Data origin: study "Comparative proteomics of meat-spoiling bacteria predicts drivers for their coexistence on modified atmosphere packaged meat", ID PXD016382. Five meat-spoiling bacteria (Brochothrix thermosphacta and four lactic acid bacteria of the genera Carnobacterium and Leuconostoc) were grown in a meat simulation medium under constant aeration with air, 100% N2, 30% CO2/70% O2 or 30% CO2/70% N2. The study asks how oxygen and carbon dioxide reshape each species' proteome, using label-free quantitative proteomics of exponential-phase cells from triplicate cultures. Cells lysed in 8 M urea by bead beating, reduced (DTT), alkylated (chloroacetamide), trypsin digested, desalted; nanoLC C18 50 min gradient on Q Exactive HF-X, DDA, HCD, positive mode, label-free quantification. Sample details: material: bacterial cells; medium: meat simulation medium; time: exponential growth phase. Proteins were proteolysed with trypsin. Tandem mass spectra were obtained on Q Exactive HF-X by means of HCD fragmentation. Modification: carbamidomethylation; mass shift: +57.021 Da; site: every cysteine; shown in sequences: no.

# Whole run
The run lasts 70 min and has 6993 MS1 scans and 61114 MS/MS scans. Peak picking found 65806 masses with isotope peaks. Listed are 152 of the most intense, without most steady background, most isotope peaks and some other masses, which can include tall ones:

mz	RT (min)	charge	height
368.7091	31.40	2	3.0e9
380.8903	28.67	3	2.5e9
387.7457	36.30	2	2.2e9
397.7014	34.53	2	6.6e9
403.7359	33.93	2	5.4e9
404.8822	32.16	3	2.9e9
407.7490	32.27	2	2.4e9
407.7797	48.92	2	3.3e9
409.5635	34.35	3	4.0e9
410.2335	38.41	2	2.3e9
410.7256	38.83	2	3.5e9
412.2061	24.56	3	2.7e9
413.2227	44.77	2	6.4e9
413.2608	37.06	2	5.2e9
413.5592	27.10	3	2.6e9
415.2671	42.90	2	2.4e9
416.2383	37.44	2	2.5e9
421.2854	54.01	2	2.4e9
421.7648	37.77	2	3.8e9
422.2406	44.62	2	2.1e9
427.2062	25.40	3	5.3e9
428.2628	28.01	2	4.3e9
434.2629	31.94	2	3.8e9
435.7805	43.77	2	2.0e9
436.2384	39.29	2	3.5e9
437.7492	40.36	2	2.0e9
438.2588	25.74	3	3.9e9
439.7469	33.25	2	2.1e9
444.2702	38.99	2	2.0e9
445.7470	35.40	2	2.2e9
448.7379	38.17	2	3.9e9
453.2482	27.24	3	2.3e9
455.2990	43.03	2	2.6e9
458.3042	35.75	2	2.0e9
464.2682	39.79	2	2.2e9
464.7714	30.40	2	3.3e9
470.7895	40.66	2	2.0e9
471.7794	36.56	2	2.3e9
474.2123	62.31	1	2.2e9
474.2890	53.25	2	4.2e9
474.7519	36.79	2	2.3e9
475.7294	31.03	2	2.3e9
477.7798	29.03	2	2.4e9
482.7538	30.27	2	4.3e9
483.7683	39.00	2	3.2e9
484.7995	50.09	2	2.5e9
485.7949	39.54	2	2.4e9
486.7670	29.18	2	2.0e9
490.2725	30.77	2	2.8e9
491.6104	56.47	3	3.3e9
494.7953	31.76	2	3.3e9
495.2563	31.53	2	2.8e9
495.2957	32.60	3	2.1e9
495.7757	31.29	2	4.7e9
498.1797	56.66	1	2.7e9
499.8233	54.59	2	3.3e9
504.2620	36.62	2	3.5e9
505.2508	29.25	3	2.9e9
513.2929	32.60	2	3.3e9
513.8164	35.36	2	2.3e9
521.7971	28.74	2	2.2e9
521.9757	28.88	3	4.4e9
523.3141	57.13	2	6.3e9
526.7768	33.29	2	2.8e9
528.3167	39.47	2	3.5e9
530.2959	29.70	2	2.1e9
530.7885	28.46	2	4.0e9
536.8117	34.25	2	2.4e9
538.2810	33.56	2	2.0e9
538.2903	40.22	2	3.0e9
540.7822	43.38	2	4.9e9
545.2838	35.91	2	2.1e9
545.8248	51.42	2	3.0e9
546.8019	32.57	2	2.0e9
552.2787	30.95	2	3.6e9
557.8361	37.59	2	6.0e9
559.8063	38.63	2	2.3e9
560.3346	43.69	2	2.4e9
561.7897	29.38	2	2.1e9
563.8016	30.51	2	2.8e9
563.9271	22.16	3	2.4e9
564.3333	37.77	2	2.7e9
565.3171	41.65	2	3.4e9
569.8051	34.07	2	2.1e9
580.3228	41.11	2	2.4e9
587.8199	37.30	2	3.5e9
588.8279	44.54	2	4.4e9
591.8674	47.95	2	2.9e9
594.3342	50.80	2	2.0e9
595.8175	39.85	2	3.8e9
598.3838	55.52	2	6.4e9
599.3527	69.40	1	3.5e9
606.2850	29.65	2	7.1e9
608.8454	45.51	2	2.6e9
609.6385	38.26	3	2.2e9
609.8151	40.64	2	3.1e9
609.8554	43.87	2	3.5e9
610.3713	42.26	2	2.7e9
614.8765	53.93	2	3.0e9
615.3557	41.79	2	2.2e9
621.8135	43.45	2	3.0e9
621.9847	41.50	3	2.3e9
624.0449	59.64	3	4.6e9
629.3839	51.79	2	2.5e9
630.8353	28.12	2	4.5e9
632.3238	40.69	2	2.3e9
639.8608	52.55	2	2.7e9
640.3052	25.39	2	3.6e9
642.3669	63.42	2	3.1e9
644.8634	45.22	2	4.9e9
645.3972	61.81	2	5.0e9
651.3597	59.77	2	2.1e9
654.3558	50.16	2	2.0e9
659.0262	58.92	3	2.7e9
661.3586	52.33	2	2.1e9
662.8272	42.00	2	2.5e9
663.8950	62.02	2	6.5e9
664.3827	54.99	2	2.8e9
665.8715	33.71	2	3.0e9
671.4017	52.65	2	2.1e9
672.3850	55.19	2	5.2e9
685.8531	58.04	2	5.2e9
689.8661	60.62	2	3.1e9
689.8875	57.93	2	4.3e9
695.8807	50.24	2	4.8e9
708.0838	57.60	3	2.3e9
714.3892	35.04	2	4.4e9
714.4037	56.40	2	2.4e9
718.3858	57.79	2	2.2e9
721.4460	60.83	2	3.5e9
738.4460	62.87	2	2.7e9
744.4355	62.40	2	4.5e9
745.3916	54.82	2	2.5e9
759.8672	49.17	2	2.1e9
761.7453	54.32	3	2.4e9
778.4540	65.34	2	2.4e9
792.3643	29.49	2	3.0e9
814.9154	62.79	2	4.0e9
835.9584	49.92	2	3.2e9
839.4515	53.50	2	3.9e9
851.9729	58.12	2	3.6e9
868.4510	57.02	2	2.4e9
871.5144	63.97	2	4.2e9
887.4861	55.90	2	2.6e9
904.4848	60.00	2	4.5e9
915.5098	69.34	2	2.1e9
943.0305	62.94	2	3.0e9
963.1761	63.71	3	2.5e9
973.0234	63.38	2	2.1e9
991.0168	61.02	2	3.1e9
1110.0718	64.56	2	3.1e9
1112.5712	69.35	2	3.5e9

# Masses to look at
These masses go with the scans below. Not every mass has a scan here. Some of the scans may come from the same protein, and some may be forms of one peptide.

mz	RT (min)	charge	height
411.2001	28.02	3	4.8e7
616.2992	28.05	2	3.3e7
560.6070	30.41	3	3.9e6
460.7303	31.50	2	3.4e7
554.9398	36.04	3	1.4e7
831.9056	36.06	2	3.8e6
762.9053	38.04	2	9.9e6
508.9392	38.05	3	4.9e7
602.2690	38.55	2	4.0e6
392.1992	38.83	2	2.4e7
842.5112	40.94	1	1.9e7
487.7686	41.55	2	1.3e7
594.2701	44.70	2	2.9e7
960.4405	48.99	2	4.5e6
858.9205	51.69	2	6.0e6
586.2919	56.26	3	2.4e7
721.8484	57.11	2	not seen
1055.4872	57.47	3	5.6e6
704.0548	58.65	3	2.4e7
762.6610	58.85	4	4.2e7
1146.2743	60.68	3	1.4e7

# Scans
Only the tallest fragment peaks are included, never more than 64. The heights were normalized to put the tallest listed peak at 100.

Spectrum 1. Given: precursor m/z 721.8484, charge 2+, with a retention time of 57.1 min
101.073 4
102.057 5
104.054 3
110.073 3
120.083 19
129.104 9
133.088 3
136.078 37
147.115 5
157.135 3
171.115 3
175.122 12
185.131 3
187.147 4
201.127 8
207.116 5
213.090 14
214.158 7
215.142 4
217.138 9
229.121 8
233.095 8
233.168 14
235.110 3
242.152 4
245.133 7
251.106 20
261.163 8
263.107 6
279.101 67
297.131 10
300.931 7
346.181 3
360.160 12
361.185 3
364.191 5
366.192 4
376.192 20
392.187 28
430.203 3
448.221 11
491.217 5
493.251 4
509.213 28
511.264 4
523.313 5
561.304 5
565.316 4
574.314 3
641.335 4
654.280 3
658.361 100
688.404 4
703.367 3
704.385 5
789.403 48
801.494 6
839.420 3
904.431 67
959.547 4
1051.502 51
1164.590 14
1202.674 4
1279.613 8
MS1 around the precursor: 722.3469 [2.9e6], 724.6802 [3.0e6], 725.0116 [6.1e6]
Likeliest peptide: YDLFDMPISGER
P(correct): 99%
Protein: U32 family peptidase (MX635_02365, A0AAW8RAI0)
Matched peaks: 102.057: Imm-E, 104.054: Imm-M, 120.083: Imm-F, 136.078: Imm-Y, 175.122: y1+, 201.127: internal-IS, 229.121: internal-DL, 233.168: internal-LF-CO, 235.110: internal-FD-CO, 251.106: a2+, 261.163: internal-LF, 263.107: internal-FD, 279.101: b2+, 361.185: y3+, 364.191: a3+, 376.192: internal-DLF, 392.187: b3+, 448.221: y4+, 491.217: internal-DLFD, 561.304: y5+, 641.335: y6-NH3+, 654.280: b5+, 658.361: y6+, 789.403: y7+, 904.431: y8+, 1051.502: y9+, 1164.590: y10+, 1279.613: y11+

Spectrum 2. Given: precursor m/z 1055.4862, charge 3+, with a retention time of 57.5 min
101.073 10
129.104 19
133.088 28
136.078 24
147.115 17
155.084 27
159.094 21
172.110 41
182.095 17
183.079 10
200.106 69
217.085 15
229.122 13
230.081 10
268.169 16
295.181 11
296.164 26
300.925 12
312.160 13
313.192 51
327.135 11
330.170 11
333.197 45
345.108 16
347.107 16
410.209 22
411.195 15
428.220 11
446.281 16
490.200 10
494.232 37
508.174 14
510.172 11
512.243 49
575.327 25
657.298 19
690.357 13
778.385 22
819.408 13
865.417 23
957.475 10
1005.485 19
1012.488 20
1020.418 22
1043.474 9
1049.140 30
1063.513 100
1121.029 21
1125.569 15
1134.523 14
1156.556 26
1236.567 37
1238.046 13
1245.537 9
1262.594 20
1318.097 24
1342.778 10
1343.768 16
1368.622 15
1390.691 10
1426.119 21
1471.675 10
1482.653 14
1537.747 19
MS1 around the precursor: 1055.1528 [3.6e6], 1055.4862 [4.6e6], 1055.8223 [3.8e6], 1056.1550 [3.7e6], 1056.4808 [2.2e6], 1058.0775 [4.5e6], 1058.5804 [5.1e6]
Likeliest peptide: QAIDTYCADPDNYVFKQEWEDELWK selected as M+1
P(correct): 99%
Protein: U32 family peptidase (MX635_02365, A0AAW8RAI0)
Matched peaks: 101.073: a1+, 129.104: y1-H2O+, 136.078: Imm-Y, 147.115: y1+, 159.094: Imm-W, 172.110: a2+, 182.095: b2-H2O+, 183.079: b2-NH3+, 200.106: b2+, 217.085: internal-DT, 229.122: internal-ID, 230.081: internal-DN, 295.181: b3-H2O+, 296.164: b3-NH3+, 312.160: internal-IDT-H2O, 313.192: b3+, 327.135: internal-PDN, 330.170: internal-IDT, 333.197: y2+, 347.107: internal-CAD, 410.209: b4-H2O+, 411.195: b4-NH3+, 428.220: b4+, 446.281: y3+, 490.200: internal-PDNY, 494.232: y7-H2O++, 510.172: internal-YCAD, 512.243: b5-NH3+, 575.327: y4+, 690.357: y5+, 819.408: y6+, 957.475: y14++, 1005.485: y7+, 1020.418: b9-H2O+, 1049.140: precursor-H2O+++, 1063.513: y16++, 1121.029: y17++, 1134.523: y8+, 1156.556: y18++, 1236.567: y19++, 1262.594: y9+, 1318.097: y20++, 1368.622: y21++, 1390.691: y10+, 1426.119: y22++, 1537.747: y11+

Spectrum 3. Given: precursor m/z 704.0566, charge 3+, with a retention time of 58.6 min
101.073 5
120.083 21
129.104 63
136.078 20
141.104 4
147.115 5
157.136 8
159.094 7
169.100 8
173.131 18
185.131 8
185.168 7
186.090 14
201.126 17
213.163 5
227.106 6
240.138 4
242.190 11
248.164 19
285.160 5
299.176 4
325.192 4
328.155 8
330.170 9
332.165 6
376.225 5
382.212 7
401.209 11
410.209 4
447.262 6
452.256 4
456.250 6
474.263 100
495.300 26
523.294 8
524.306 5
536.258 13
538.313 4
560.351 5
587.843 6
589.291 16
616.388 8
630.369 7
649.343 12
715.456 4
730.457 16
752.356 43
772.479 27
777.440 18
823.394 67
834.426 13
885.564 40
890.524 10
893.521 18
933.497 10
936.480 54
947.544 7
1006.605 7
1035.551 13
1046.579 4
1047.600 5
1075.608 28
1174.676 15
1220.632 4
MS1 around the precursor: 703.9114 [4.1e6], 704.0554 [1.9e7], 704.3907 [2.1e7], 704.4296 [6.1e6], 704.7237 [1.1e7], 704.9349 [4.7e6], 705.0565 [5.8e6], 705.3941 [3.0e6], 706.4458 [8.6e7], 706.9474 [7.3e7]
Likeliest peptide: KIPAYGFIGQVLAYDPETK
P(correct): 99%
Protein: U32 family peptidase (MX635_02365, A0AAW8RAI0)
Matched peaks: 101.073: Imm-Q, 120.083: Imm-F, 129.104: y1-H2O+, 136.078: Imm-Y, 141.104: internal-PA-CO, 147.115: y1+, 157.136: internal-LA-CO, 169.100: internal-PA, 185.131: internal-LA, 185.168: internal-VL-CO, 186.090: internal-GQ, 213.163: internal-VL, 227.106: internal-PE, 242.190: b2+, 248.164: y2+, 285.160: internal-GQV, 299.176: internal-IGQ, 328.155: internal-PET, 332.165: internal-PAY, 456.250: y4-H2O+, 474.263: y4+, 536.258: internal-PAYGF, 538.313: b10++, 587.843: b11++, 589.291: y5+, 630.369: b6+, 649.343: internal-PAYGFI, 752.356: y6+, 777.440: b7+, 823.394: y7+, 890.524: b8+, 936.480: y8+, 947.544: b9+, 1035.551: y9+, 1075.608: b10+, 1174.676: b11+, 1220.632: y11+
Likely co-fragmented peptide: SLEALYGILATQK [z=2] - 201.126: b2+, 330.170: b3+, 376.225: y3+, 401.209: b4+, 447.262: y4+, 560.351: y5+, 730.457: y7+, 893.521: y8+, 1006.605: y9+

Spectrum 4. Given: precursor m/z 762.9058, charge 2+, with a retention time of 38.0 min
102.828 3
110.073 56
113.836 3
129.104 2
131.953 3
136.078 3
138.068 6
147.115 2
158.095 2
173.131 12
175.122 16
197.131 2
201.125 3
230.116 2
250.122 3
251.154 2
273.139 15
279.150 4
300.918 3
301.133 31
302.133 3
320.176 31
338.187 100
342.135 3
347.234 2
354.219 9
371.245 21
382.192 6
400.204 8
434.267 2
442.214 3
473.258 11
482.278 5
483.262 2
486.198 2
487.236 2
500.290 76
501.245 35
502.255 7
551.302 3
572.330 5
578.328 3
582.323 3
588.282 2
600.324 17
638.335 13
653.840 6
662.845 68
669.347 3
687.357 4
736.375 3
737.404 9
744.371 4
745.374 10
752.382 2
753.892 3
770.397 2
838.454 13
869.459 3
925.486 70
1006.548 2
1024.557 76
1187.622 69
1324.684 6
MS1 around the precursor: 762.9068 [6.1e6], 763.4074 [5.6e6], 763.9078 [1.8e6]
Likeliest peptide: SIHYVSTVSNVYR
P(correct): 99%
Protein: U32 family peptidase (MX635_02365, A0AAW8RAI0)
Matched peaks: 110.073: Imm-H, 136.078: Imm-Y, 158.095: y1-NH3+, 173.131: a2+, 175.122: y1+, 201.125: b2+, 251.154: internal-IH, 273.139: internal-HY-CO, 301.133: internal-HY, 320.176: b3-H2O+, 338.187: b3+, 400.204: internal-HYV, 487.236: internal-HYVS, 551.302: y4+, 572.330: a5+, 600.324: b5+, 638.335: y5+, 653.840: y11-H2O++, 662.845: y11++, 669.347: b6-H2O+, 687.357: b6+, 737.404: y6+, 753.892: precursor-H2O++, 770.397: b7-H2O+, 838.454: y7+, 869.459: b8-H2O+, 925.486: y8+, 1006.548: y9-H2O+, 1024.557: y9+, 1187.622: b11+, 1324.684: y11+

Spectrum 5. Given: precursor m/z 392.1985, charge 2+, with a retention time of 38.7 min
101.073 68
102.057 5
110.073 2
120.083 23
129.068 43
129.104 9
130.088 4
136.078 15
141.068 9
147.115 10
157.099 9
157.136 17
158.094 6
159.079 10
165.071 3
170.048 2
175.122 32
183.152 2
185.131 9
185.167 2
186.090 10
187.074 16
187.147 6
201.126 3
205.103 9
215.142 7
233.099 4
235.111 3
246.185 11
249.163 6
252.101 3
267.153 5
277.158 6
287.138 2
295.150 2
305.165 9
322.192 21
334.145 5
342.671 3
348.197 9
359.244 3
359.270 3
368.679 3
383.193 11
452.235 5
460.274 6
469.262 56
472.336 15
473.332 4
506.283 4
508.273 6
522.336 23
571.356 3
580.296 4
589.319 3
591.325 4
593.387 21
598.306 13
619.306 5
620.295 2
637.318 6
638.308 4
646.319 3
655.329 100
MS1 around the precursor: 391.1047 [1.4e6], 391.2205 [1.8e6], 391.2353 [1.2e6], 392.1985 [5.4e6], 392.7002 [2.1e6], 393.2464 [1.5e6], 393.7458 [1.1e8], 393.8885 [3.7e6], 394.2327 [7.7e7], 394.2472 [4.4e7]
Likeliest peptide: GAGEFFR
P(correct): 99%
Protein: U32 family peptidase (MX635_02365, A0AAW8RAI0)
Matched peaks: 101.073: a2+, 102.057: Imm-E, 120.083: Imm-F, 129.068: b2+, 158.094: a3+, 159.079: internal-GE-CO, 175.122: y1+, 186.090: b3+, 187.074: internal-GE, 267.153: internal-FF-CO, 295.150: internal-FF, 305.165: y2-NH3+, 322.192: y2+, 334.145: internal-GEF, 383.193: precursor-H2O++, 452.235: y3-NH3+, 469.262: y3+, 580.296: y4-H2O+, 598.306: y4+, 637.318: y5-H2O+, 638.308: y5-NH3+, 655.329: y5+

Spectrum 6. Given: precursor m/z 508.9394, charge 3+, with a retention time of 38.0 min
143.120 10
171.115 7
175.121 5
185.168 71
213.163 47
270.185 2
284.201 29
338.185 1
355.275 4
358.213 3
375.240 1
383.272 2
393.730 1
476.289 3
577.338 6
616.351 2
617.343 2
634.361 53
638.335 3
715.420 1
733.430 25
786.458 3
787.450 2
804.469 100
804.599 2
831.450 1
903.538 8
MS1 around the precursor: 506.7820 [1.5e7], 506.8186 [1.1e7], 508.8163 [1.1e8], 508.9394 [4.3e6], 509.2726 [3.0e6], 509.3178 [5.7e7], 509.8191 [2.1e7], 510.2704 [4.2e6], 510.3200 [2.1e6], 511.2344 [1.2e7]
Same neutral mass as scan 4, at another charge and at about the same time. Recurring here: that scan's b3+, y1+ and y5+.
Likeliest peptide: SIHYVSTVSNVYR
P(correct): 90%
Protein: U32 family peptidase (MX635_02365, A0AAW8RAI0)
Matched peaks: 175.121: y1+, 338.185: b3+, 638.335: y5+

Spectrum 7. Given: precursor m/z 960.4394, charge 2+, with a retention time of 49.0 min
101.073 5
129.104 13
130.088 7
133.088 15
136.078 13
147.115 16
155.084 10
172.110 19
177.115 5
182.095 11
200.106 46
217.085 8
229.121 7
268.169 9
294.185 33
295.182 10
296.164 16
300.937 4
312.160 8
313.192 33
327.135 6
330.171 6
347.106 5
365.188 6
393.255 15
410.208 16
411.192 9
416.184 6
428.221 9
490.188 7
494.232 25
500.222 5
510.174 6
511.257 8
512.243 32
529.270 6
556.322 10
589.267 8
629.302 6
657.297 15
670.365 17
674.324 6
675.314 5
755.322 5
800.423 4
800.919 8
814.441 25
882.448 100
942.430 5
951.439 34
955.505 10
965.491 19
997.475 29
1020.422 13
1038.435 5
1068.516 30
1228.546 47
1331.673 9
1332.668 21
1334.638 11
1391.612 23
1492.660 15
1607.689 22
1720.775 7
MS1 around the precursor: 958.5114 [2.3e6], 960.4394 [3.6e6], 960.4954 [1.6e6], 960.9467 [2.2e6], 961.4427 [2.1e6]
Likeliest peptide: QAIDTYCADPDNYVFK
P(correct): 99%
Protein: U32 family peptidase (MX635_02365, A0AAW8RAI0)
Matched peaks: 101.073: a1+, 129.104: y1-H2O+, 130.088: y1-NH3+, 136.078: Imm-Y, 147.115: y1+, 172.110: a2+, 182.095: b2-H2O+, 200.106: b2+, 217.085: internal-DT, 229.121: internal-ID, 294.185: y2+, 295.182: b3-H2O+, 296.164: b3-NH3+, 312.160: internal-IDT-H2O, 313.192: b3+, 327.135: internal-PDN, 330.171: internal-IDT, 347.106: internal-CAD, 393.255: y3+, 410.208: b4-H2O+, 411.192: b4-NH3+, 428.221: b4+, 510.174: internal-YCAD, 511.257: b5-H2O+, 512.243: b5-NH3+, 529.270: b5+, 556.322: y4+, 589.267: internal-PDNYV, 670.365: y5+, 674.324: b6-H2O+, 675.314: b6-NH3+, 882.448: y7+, 951.439: precursor-H2O++, 997.475: y8+, 1020.422: b9-H2O+, 1038.435: b9+, 1068.516: y9+, 1228.546: y10+, 1391.612: y11+, 1492.660: y12+, 1607.689: y13+, 1720.775: y14+

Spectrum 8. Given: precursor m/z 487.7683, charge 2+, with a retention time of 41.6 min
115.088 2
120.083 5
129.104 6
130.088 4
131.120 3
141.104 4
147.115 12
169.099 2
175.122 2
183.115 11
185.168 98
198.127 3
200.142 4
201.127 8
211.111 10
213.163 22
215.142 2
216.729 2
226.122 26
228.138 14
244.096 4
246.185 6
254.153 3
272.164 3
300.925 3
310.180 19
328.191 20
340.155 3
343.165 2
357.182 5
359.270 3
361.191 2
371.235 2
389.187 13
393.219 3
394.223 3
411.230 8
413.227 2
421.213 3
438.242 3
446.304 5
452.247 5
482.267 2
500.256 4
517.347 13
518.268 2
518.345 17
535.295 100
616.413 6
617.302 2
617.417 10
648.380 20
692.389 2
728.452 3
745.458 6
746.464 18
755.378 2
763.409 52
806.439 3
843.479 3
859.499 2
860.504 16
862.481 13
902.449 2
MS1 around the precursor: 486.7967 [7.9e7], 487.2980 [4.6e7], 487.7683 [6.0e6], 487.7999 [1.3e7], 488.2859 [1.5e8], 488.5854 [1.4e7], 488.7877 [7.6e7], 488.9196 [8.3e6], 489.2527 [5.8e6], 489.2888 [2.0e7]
Likeliest peptide: APNAMMIVK
P(correct): 90%
Protein: U32 family peptidase (MX635_02365, A0AAW8RAI0)
Matched peaks: 129.104: y1-H2O+, 130.088: y1-NH3+, 141.104: a2+, 147.115: y1+, 169.099: b2+, 246.185: y2+, 359.270: y3+, 452.247: y8++, 692.389: y6+, 806.439: y7+

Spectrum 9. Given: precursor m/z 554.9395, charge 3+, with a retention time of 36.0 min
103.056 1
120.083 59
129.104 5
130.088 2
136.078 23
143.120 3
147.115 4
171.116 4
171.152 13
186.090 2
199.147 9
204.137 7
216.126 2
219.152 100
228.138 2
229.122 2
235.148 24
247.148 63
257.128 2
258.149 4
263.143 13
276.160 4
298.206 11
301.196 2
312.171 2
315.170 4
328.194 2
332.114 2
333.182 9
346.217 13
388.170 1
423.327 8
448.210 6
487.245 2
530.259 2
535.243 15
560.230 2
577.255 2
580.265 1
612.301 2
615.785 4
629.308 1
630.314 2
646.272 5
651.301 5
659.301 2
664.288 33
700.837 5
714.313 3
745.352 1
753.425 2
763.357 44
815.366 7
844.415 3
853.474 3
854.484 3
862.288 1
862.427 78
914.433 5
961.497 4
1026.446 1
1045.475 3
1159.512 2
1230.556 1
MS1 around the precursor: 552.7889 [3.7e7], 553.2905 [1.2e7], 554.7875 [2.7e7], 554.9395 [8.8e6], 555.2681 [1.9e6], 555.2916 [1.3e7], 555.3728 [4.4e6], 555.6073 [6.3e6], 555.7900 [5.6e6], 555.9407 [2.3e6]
Likeliest peptide: VYVAANMVTHEGDEK
P(correct): 98%
Protein: U32 family peptidase (MX635_02365, A0AAW8RAI0)
Matched peaks: 129.104: y1-H2O+, 130.088: y1-NH3+, 136.078: Imm-Y, 147.115: y1+, 235.148: a2+, 258.149: y2-H2O+, 263.143: b2+, 276.160: y2+, 448.210: y4+, 560.230: y5-NH3+, 577.255: y5+, 580.265: y10++, 615.785: y11++, 651.301: y12++, 700.837: y13++, 714.313: y6+, 815.366: y7+, 914.433: y8+, 1045.475: y9+, 1159.512: y10+, 1230.556: y11+
Likely co-fragmented peptide: FVVVESDEGK [z=2] - 204.137: y2+, 247.148: b2+, 333.182: y3+, 346.217: b3+, 535.243: y5+, 664.288: y6+, 763.357: y7+, 862.427: y8+, 961.497: y9+

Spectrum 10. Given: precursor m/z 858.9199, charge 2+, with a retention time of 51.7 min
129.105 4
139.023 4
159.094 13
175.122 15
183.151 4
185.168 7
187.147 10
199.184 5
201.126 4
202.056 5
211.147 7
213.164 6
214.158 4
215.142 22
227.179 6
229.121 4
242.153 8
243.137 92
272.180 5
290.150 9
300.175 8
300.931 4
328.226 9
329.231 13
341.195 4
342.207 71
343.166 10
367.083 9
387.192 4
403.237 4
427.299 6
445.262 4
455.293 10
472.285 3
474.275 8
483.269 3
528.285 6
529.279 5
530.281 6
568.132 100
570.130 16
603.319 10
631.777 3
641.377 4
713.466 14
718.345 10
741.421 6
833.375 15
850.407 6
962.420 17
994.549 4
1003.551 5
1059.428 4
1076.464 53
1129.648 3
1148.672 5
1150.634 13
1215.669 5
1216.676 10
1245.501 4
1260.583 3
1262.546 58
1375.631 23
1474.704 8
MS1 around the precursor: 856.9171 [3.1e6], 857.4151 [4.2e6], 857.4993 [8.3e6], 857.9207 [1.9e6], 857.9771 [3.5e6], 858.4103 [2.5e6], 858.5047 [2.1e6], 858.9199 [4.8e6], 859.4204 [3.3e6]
Likeliest peptide: IEVLWNEDDEAIDR
P(correct): 99%
Protein: U32 family peptidase (MX635_02365, A0AAW8RAI0)
Matched peaks: 159.094: Imm-W, 175.122: y1+, 185.168: internal-VL-CO, 201.126: internal-EV-CO, 213.164: internal-VL, 215.142: a2+, 229.121: internal-EV, 243.137: b2+, 272.180: internal-LW-CO, 290.150: y2+, 300.175: internal-LW, 342.207: b3+, 403.237: y3+, 427.299: a4+, 455.293: b4+, 474.275: y4+, 528.285: internal-EVLW, 603.319: y5+, 631.777: y10++, 641.377: b5+, 718.345: y6+, 833.375: y7+, 850.407: precursor-NH3++, 962.420: y8+, 1059.428: y9-NH3+, 1076.464: y9+, 1262.546: y10+, 1375.631: y11+, 1474.704: y12+

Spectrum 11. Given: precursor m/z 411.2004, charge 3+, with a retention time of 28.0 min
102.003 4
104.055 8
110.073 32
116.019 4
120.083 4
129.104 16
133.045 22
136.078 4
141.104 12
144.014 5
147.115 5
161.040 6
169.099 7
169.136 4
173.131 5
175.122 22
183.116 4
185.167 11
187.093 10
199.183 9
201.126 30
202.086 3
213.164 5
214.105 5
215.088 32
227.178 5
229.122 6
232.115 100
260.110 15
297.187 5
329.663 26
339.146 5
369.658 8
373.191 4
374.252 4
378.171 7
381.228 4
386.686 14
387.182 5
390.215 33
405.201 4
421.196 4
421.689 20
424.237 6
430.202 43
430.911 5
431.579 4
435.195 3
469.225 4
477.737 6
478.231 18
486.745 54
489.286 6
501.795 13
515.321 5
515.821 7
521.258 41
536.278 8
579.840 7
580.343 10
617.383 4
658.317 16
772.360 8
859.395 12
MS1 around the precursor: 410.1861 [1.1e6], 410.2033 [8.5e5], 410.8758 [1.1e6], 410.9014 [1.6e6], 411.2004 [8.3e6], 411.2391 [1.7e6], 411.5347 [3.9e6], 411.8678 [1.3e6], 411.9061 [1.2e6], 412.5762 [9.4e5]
Likeliest peptide: CVLSNHMSQR
P(correct): 99%
Protein: U32 family peptidase (MX635_02365, A0AAW8RAI0)
Matched peaks: 104.055: Imm-M, 110.073: Imm-H, 133.045: a1+, 173.131: internal-LS-CO, 175.122: y1+, 183.116: internal-LS-H2O, 185.167: internal-VL-CO, 201.126: internal-LS, 202.086: internal-SN, 213.164: internal-VL, 232.115: a2+, 260.110: b2+, 329.663: y5++, 339.146: internal-SNH, 378.171: y6-NH3++, 386.686: y6++, 390.215: y3+, 421.196: y7-H2O++, 421.689: b7++, 430.202: y7++, 477.737: y8-H2O++, 478.231: y8-NH3++, 486.745: y8++, 521.258: y4+, 536.278: y9++, 658.317: y5+, 772.360: y6+, 859.395: y7+

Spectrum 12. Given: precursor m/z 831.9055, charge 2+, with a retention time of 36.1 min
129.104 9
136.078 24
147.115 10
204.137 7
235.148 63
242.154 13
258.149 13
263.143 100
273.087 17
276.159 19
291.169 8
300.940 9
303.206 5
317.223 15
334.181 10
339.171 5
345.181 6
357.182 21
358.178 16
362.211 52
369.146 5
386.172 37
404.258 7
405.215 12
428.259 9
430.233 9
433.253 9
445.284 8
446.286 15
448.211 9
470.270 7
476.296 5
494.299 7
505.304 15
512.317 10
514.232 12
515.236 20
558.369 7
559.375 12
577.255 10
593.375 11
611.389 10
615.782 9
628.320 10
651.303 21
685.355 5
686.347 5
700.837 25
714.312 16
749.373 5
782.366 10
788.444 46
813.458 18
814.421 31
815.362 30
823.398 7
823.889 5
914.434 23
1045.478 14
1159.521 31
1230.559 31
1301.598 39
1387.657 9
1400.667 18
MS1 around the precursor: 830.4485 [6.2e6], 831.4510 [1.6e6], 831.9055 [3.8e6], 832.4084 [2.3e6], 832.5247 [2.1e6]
The same neutral mass as scan 9, in a different charge state and at about the same time. Shared peaks include that scan's y7+, y8+, y9+, y10+, y11+, y11++, y12++ and y13++.
Likeliest peptide: VYVAANMVTHEGDEK
P(correct): 99%
Protein: U32 family peptidase (MX635_02365, A0AAW8RAI0)
Matched peaks: 129.104: y1-H2O+, 136.078: Imm-Y, 147.115: y1+, 235.148: a2+, 242.154: internal-VAA, 258.149: y2-H2O+, 263.143: b2+, 276.159: y2+, 334.181: internal-YVA, 362.211: b3+, 433.253: b4+, 448.211: y4+, 514.232: y9-H2O++, 577.255: y5+, 615.782: y11++, 651.303: y12++, 700.837: y13++, 714.312: y6+, 749.373: b7+, 782.366: y14++, 815.362: y7+, 823.398: precursor-NH3++, 914.434: y8+, 1045.478: y9+, 1159.521: y10+, 1230.559: y11+, 1301.598: y12+, 1387.657: b13+, 1400.667: y13+

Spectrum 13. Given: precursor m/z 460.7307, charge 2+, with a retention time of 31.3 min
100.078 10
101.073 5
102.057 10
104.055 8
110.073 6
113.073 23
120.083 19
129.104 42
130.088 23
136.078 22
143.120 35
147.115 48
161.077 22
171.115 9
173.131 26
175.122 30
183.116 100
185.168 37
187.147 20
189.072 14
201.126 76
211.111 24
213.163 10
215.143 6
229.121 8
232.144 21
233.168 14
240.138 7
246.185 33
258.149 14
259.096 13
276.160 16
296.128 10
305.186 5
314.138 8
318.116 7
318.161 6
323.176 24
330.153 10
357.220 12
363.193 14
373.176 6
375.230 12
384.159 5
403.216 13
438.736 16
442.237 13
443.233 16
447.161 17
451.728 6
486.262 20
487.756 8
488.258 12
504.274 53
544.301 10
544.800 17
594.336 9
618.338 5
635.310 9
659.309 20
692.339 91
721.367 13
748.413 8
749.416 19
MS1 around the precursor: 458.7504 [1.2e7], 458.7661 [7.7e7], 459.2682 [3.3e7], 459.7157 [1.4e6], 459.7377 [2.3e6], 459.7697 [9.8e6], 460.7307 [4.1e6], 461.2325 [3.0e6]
Likeliest peptide: EVGMEEVK
P(correct): 99%
Protein: U32 family peptidase (MX635_02365, A0AAW8RAI0)
Matched peaks: 102.057: a1+, 104.055: Imm-M, 129.104: y1-H2O+, 130.088: y1-NH3+, 147.115: y1+, 201.126: a2+, 211.111: b2-H2O+, 229.121: b2+, 246.185: y2+, 258.149: a3+, 318.116: internal-GME, 318.161: y5++, 357.220: y3-H2O+, 375.230: y3+, 447.161: internal-GMEE, 451.728: precursor-H2O++, 486.262: y4-H2O+, 504.274: y4+, 635.310: y5+, 692.339: y6+

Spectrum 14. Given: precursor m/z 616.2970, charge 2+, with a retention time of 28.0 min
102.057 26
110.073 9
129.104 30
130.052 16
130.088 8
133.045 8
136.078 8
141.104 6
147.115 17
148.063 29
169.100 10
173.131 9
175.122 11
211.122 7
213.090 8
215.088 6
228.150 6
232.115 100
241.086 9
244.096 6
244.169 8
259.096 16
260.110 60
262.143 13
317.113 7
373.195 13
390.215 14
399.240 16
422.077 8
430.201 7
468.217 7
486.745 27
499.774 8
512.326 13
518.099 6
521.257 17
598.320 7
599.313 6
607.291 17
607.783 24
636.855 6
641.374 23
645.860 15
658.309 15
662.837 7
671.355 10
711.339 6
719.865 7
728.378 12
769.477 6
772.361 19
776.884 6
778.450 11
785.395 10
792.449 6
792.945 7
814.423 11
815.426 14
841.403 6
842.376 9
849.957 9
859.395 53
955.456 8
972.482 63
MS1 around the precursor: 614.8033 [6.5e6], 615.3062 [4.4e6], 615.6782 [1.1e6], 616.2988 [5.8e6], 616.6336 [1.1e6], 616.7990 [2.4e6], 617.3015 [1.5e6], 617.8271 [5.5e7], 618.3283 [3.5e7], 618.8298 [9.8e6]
Same neutral mass as scan 11, in a different charge state and at about the same time. Shared peaks include that scan's b2+, y1+, y3+, y4+, y6+, y7+, y7++ and y8++.
Likeliest peptide: CVLSNHMSQR
P(correct): 99%
Protein: U32 family peptidase (MX635_02365, A0AAW8RAI0)
Matched peaks: 110.073: Imm-H, 133.045: a1+, 175.122: y1+, 232.115: a2+, 260.110: b2+, 373.195: b3+, 390.215: y3+, 430.201: y7++, 486.745: y8++, 521.257: y4+, 607.291: precursor-H2O++, 607.783: precursor-NH3++, 711.339: b6+, 772.361: y6+, 842.376: b7+, 859.395: y7+, 955.456: y8-NH3+, 972.482: y8+

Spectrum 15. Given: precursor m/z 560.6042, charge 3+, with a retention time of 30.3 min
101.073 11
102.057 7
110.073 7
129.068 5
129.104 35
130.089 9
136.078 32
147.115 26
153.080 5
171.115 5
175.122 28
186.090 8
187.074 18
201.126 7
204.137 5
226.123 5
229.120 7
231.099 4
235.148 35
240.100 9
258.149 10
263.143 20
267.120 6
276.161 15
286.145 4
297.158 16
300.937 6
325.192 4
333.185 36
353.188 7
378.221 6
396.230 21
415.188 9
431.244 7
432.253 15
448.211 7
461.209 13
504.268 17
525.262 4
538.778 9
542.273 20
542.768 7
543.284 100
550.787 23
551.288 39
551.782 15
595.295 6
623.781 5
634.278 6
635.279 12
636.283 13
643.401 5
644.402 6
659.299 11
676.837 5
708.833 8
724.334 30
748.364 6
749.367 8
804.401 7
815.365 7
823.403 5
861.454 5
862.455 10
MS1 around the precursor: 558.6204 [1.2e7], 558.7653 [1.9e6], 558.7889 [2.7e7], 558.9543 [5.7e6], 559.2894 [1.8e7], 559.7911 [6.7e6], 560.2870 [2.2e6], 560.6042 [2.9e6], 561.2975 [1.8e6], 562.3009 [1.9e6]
Likeliest peptide: VYVAANM(ox)VTHEGDEK selected as M+1
P(correct): 99%
Protein: U32 family peptidase (MX635_02365, A0AAW8RAI0)
Matched peaks: 102.057: Imm-E, 110.073: Imm-H, 129.104: y1-H2O+, 130.089: y1-NH3+, 136.078: Imm-Y, 147.115: y1+, 235.148: a2+, 258.149: y2-H2O+, 263.143: b2+, 276.161: y2+, 448.211: y4+, 551.782: b10++, 623.781: y11++, 659.299: y12++, 676.837: y13-CH4SO++, 708.833: y13++, 815.365: y7+

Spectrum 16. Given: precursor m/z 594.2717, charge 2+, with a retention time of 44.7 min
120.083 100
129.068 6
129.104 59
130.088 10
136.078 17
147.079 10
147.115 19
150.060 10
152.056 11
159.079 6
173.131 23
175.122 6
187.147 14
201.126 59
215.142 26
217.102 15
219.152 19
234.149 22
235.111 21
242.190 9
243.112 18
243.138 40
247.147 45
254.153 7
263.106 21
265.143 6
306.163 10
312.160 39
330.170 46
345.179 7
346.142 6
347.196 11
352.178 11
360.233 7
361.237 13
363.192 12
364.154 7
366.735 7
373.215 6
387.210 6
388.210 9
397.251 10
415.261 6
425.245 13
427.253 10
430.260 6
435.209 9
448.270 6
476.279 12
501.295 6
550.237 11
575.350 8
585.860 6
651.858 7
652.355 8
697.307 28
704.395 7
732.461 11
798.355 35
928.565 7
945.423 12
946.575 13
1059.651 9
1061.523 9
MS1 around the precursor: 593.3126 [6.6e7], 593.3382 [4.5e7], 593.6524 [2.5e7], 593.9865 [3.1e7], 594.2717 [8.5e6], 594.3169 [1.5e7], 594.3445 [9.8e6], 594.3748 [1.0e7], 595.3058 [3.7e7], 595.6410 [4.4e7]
Likeliest peptide: AGNFTFDEMR
P(correct): 99%
Protein: U32 family peptidase (MX635_02365, A0AAW8RAI0)
Matched peaks: 120.083: Imm-F, 129.068: b2+, 175.122: y1+, 243.112: b3+, 306.163: y2+, 346.142: internal-TFD-H2O, 364.154: internal-TFD, 435.209: y3+, 550.237: y4+, 697.307: y5+, 798.355: y6+, 945.423: y7+

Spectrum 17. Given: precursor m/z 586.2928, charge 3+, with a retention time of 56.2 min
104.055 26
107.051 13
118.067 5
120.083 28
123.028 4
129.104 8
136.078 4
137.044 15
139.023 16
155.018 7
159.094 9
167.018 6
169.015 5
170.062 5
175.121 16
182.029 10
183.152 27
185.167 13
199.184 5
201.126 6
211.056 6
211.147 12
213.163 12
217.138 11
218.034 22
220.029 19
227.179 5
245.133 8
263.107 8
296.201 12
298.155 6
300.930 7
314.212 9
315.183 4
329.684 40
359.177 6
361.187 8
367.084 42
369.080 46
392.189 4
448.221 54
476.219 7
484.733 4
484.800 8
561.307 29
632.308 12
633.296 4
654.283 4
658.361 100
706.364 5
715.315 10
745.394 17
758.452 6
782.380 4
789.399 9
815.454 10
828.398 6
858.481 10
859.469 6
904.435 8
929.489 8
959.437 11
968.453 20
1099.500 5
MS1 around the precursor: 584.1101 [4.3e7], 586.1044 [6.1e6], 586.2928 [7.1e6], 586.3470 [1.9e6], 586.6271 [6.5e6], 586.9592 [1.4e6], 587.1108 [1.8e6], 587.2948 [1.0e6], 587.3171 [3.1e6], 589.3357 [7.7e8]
Compared with scan 1, this peptide measures about 314.17 Da heavier. Recurring here: scan 1's y1+, y3+, y4+, y5+, y6+, y7+ and y8+. Moved by the same mass: scan 1's b3+ to 706.364 (b5+ here), b5+ to 968.453 (b7+ here).
Likeliest peptide: WKYDLFDMPISGER
P(correct): 99%
Protein: U32 family peptidase (MX635_02365, A0AAW8RAI0)
Matched peaks: 104.055: Imm-M, 120.083: Imm-F, 136.078: Imm-Y, 159.094: Imm-W, 175.121: y1+, 183.152: internal-PI-CO, 201.126: internal-IS, 211.147: internal-PI, 263.107: internal-FD, 298.155: b2-NH3+, 315.183: b2+, 329.684: y6++, 361.187: y3+, 392.189: internal-YDL, 448.221: y4+, 476.219: b7-NH3++, 484.733: b7++, 561.307: y5+, 658.361: y6+, 706.364: b5+, 789.399: y7+, 904.435: y8+, 968.453: b7+, 1099.500: b8+

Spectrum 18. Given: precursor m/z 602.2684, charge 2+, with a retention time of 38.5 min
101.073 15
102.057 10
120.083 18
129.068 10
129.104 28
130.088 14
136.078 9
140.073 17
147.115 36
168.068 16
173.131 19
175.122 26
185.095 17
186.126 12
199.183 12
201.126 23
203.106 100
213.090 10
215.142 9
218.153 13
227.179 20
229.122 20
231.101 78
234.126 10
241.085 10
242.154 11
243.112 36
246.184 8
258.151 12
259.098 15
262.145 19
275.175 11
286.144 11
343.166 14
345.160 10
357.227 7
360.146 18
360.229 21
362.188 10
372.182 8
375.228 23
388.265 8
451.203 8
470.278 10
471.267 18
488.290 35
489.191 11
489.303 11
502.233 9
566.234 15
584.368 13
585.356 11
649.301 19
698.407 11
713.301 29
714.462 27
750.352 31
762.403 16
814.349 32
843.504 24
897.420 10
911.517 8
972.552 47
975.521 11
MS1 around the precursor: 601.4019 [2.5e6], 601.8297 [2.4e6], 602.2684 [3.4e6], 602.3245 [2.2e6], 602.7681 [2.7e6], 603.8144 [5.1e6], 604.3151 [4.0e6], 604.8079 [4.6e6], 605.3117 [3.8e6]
Relative to scan 16, the neutral mass is about 15.99 Da heavier. Shared peaks include scan 16's b2+, b3+ and y1+. Moved by the same mass: that scan's y3+ to 451.203, y4+ to 566.234, y5+ to 713.301, y6+ to 814.349.
Likeliest peptide: AGNFTFDEM(ox)R
P(correct): 99%
Protein: U32 family peptidase (MX635_02365, A0AAW8RAI0)
Matched peaks: 101.073: a2+, 102.057: Imm-E, 120.083: Imm-F, 129.068: b2+, 175.122: y1+, 243.112: b3+, 451.203: y3+, 502.233: y4-CH4SO+, 566.234: y4+, 649.301: y5-CH4SO+, 713.301: y5+, 750.352: y6-CH4SO+, 814.349: y6+, 897.420: y7-CH4SO+

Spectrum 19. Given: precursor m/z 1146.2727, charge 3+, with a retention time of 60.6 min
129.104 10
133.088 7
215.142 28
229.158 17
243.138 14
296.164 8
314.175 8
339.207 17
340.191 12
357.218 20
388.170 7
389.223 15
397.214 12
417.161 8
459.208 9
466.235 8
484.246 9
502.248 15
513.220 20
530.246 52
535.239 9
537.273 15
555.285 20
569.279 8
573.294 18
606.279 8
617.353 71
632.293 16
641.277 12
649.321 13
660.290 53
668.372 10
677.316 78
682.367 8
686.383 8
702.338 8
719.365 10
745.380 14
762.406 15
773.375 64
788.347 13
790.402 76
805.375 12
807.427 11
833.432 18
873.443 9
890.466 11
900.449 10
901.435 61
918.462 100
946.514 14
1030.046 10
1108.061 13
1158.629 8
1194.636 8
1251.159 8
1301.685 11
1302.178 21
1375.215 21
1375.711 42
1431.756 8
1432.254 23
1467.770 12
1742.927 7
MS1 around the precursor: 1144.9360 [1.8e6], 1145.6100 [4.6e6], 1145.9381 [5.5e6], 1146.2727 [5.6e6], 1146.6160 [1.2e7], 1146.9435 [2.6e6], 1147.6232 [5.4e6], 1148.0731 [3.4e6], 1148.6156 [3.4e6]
Likeliest peptide: no reliable match

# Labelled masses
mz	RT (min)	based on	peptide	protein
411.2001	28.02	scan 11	CVLSNHMSQR	U32 family peptidase (A0AAW8RAI0)
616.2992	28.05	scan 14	CVLSNHMSQR	U32 family peptidase (A0AAW8RAI0)
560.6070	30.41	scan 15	VYVAANM(ox)VTHEGDEK selected as M+1	U32 family peptidase (A0AAW8RAI0)
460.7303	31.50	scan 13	EVGMEEVK	U32 family peptidase (A0AAW8RAI0)
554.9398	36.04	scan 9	VYVAANMVTHEGDEK	U32 family peptidase (A0AAW8RAI0)
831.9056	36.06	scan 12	VYVAANMVTHEGDEK	U32 family peptidase (A0AAW8RAI0)
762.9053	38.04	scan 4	SIHYVSTVSNVYR	U32 family peptidase (A0AAW8RAI0)
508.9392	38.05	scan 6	SIHYVSTVSNVYR	U32 family peptidase (A0AAW8RAI0)
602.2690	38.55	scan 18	AGNFTFDEM(ox)R	U32 family peptidase (A0AAW8RAI0)
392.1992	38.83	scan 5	GAGEFFR	U32 family peptidase (A0AAW8RAI0)
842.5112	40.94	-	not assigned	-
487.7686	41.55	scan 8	APNAMMIVK	U32 family peptidase (A0AAW8RAI0)
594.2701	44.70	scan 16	AGNFTFDEMR	U32 family peptidase (A0AAW8RAI0)
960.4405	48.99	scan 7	QAIDTYCADPDNYVFK	U32 family peptidase (A0AAW8RAI0)
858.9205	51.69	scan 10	IEVLWNEDDEAIDR	U32 family peptidase (A0AAW8RAI0)
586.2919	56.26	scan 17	WKYDLFDMPISGER	U32 family peptidase (A0AAW8RAI0)
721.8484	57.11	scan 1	YDLFDMPISGER	U32 family peptidase (A0AAW8RAI0)
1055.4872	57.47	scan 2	QAIDTYCADPDNYVFKQEWEDELWK selected as M+1	U32 family peptidase (A0AAW8RAI0)
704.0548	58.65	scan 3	KIPAYGFIGQVLAYDPETK	U32 family peptidase (A0AAW8RAI0)
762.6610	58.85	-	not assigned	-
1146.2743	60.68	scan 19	not assigned	-

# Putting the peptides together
- Scans 1, 2, 3, 4, 5, 6, 7, 8, 9, 10, 11, 12, 13, 14, 15, 16, 17 and 18: 13 peptides of U32 family peptidase (MX635_02365, A0AAW8RAI0). These scans cover residues 44-53, 66-87, 147-154, 180-189, 202-215, 259-296, 323-341 and 371-393 of its 410 residues.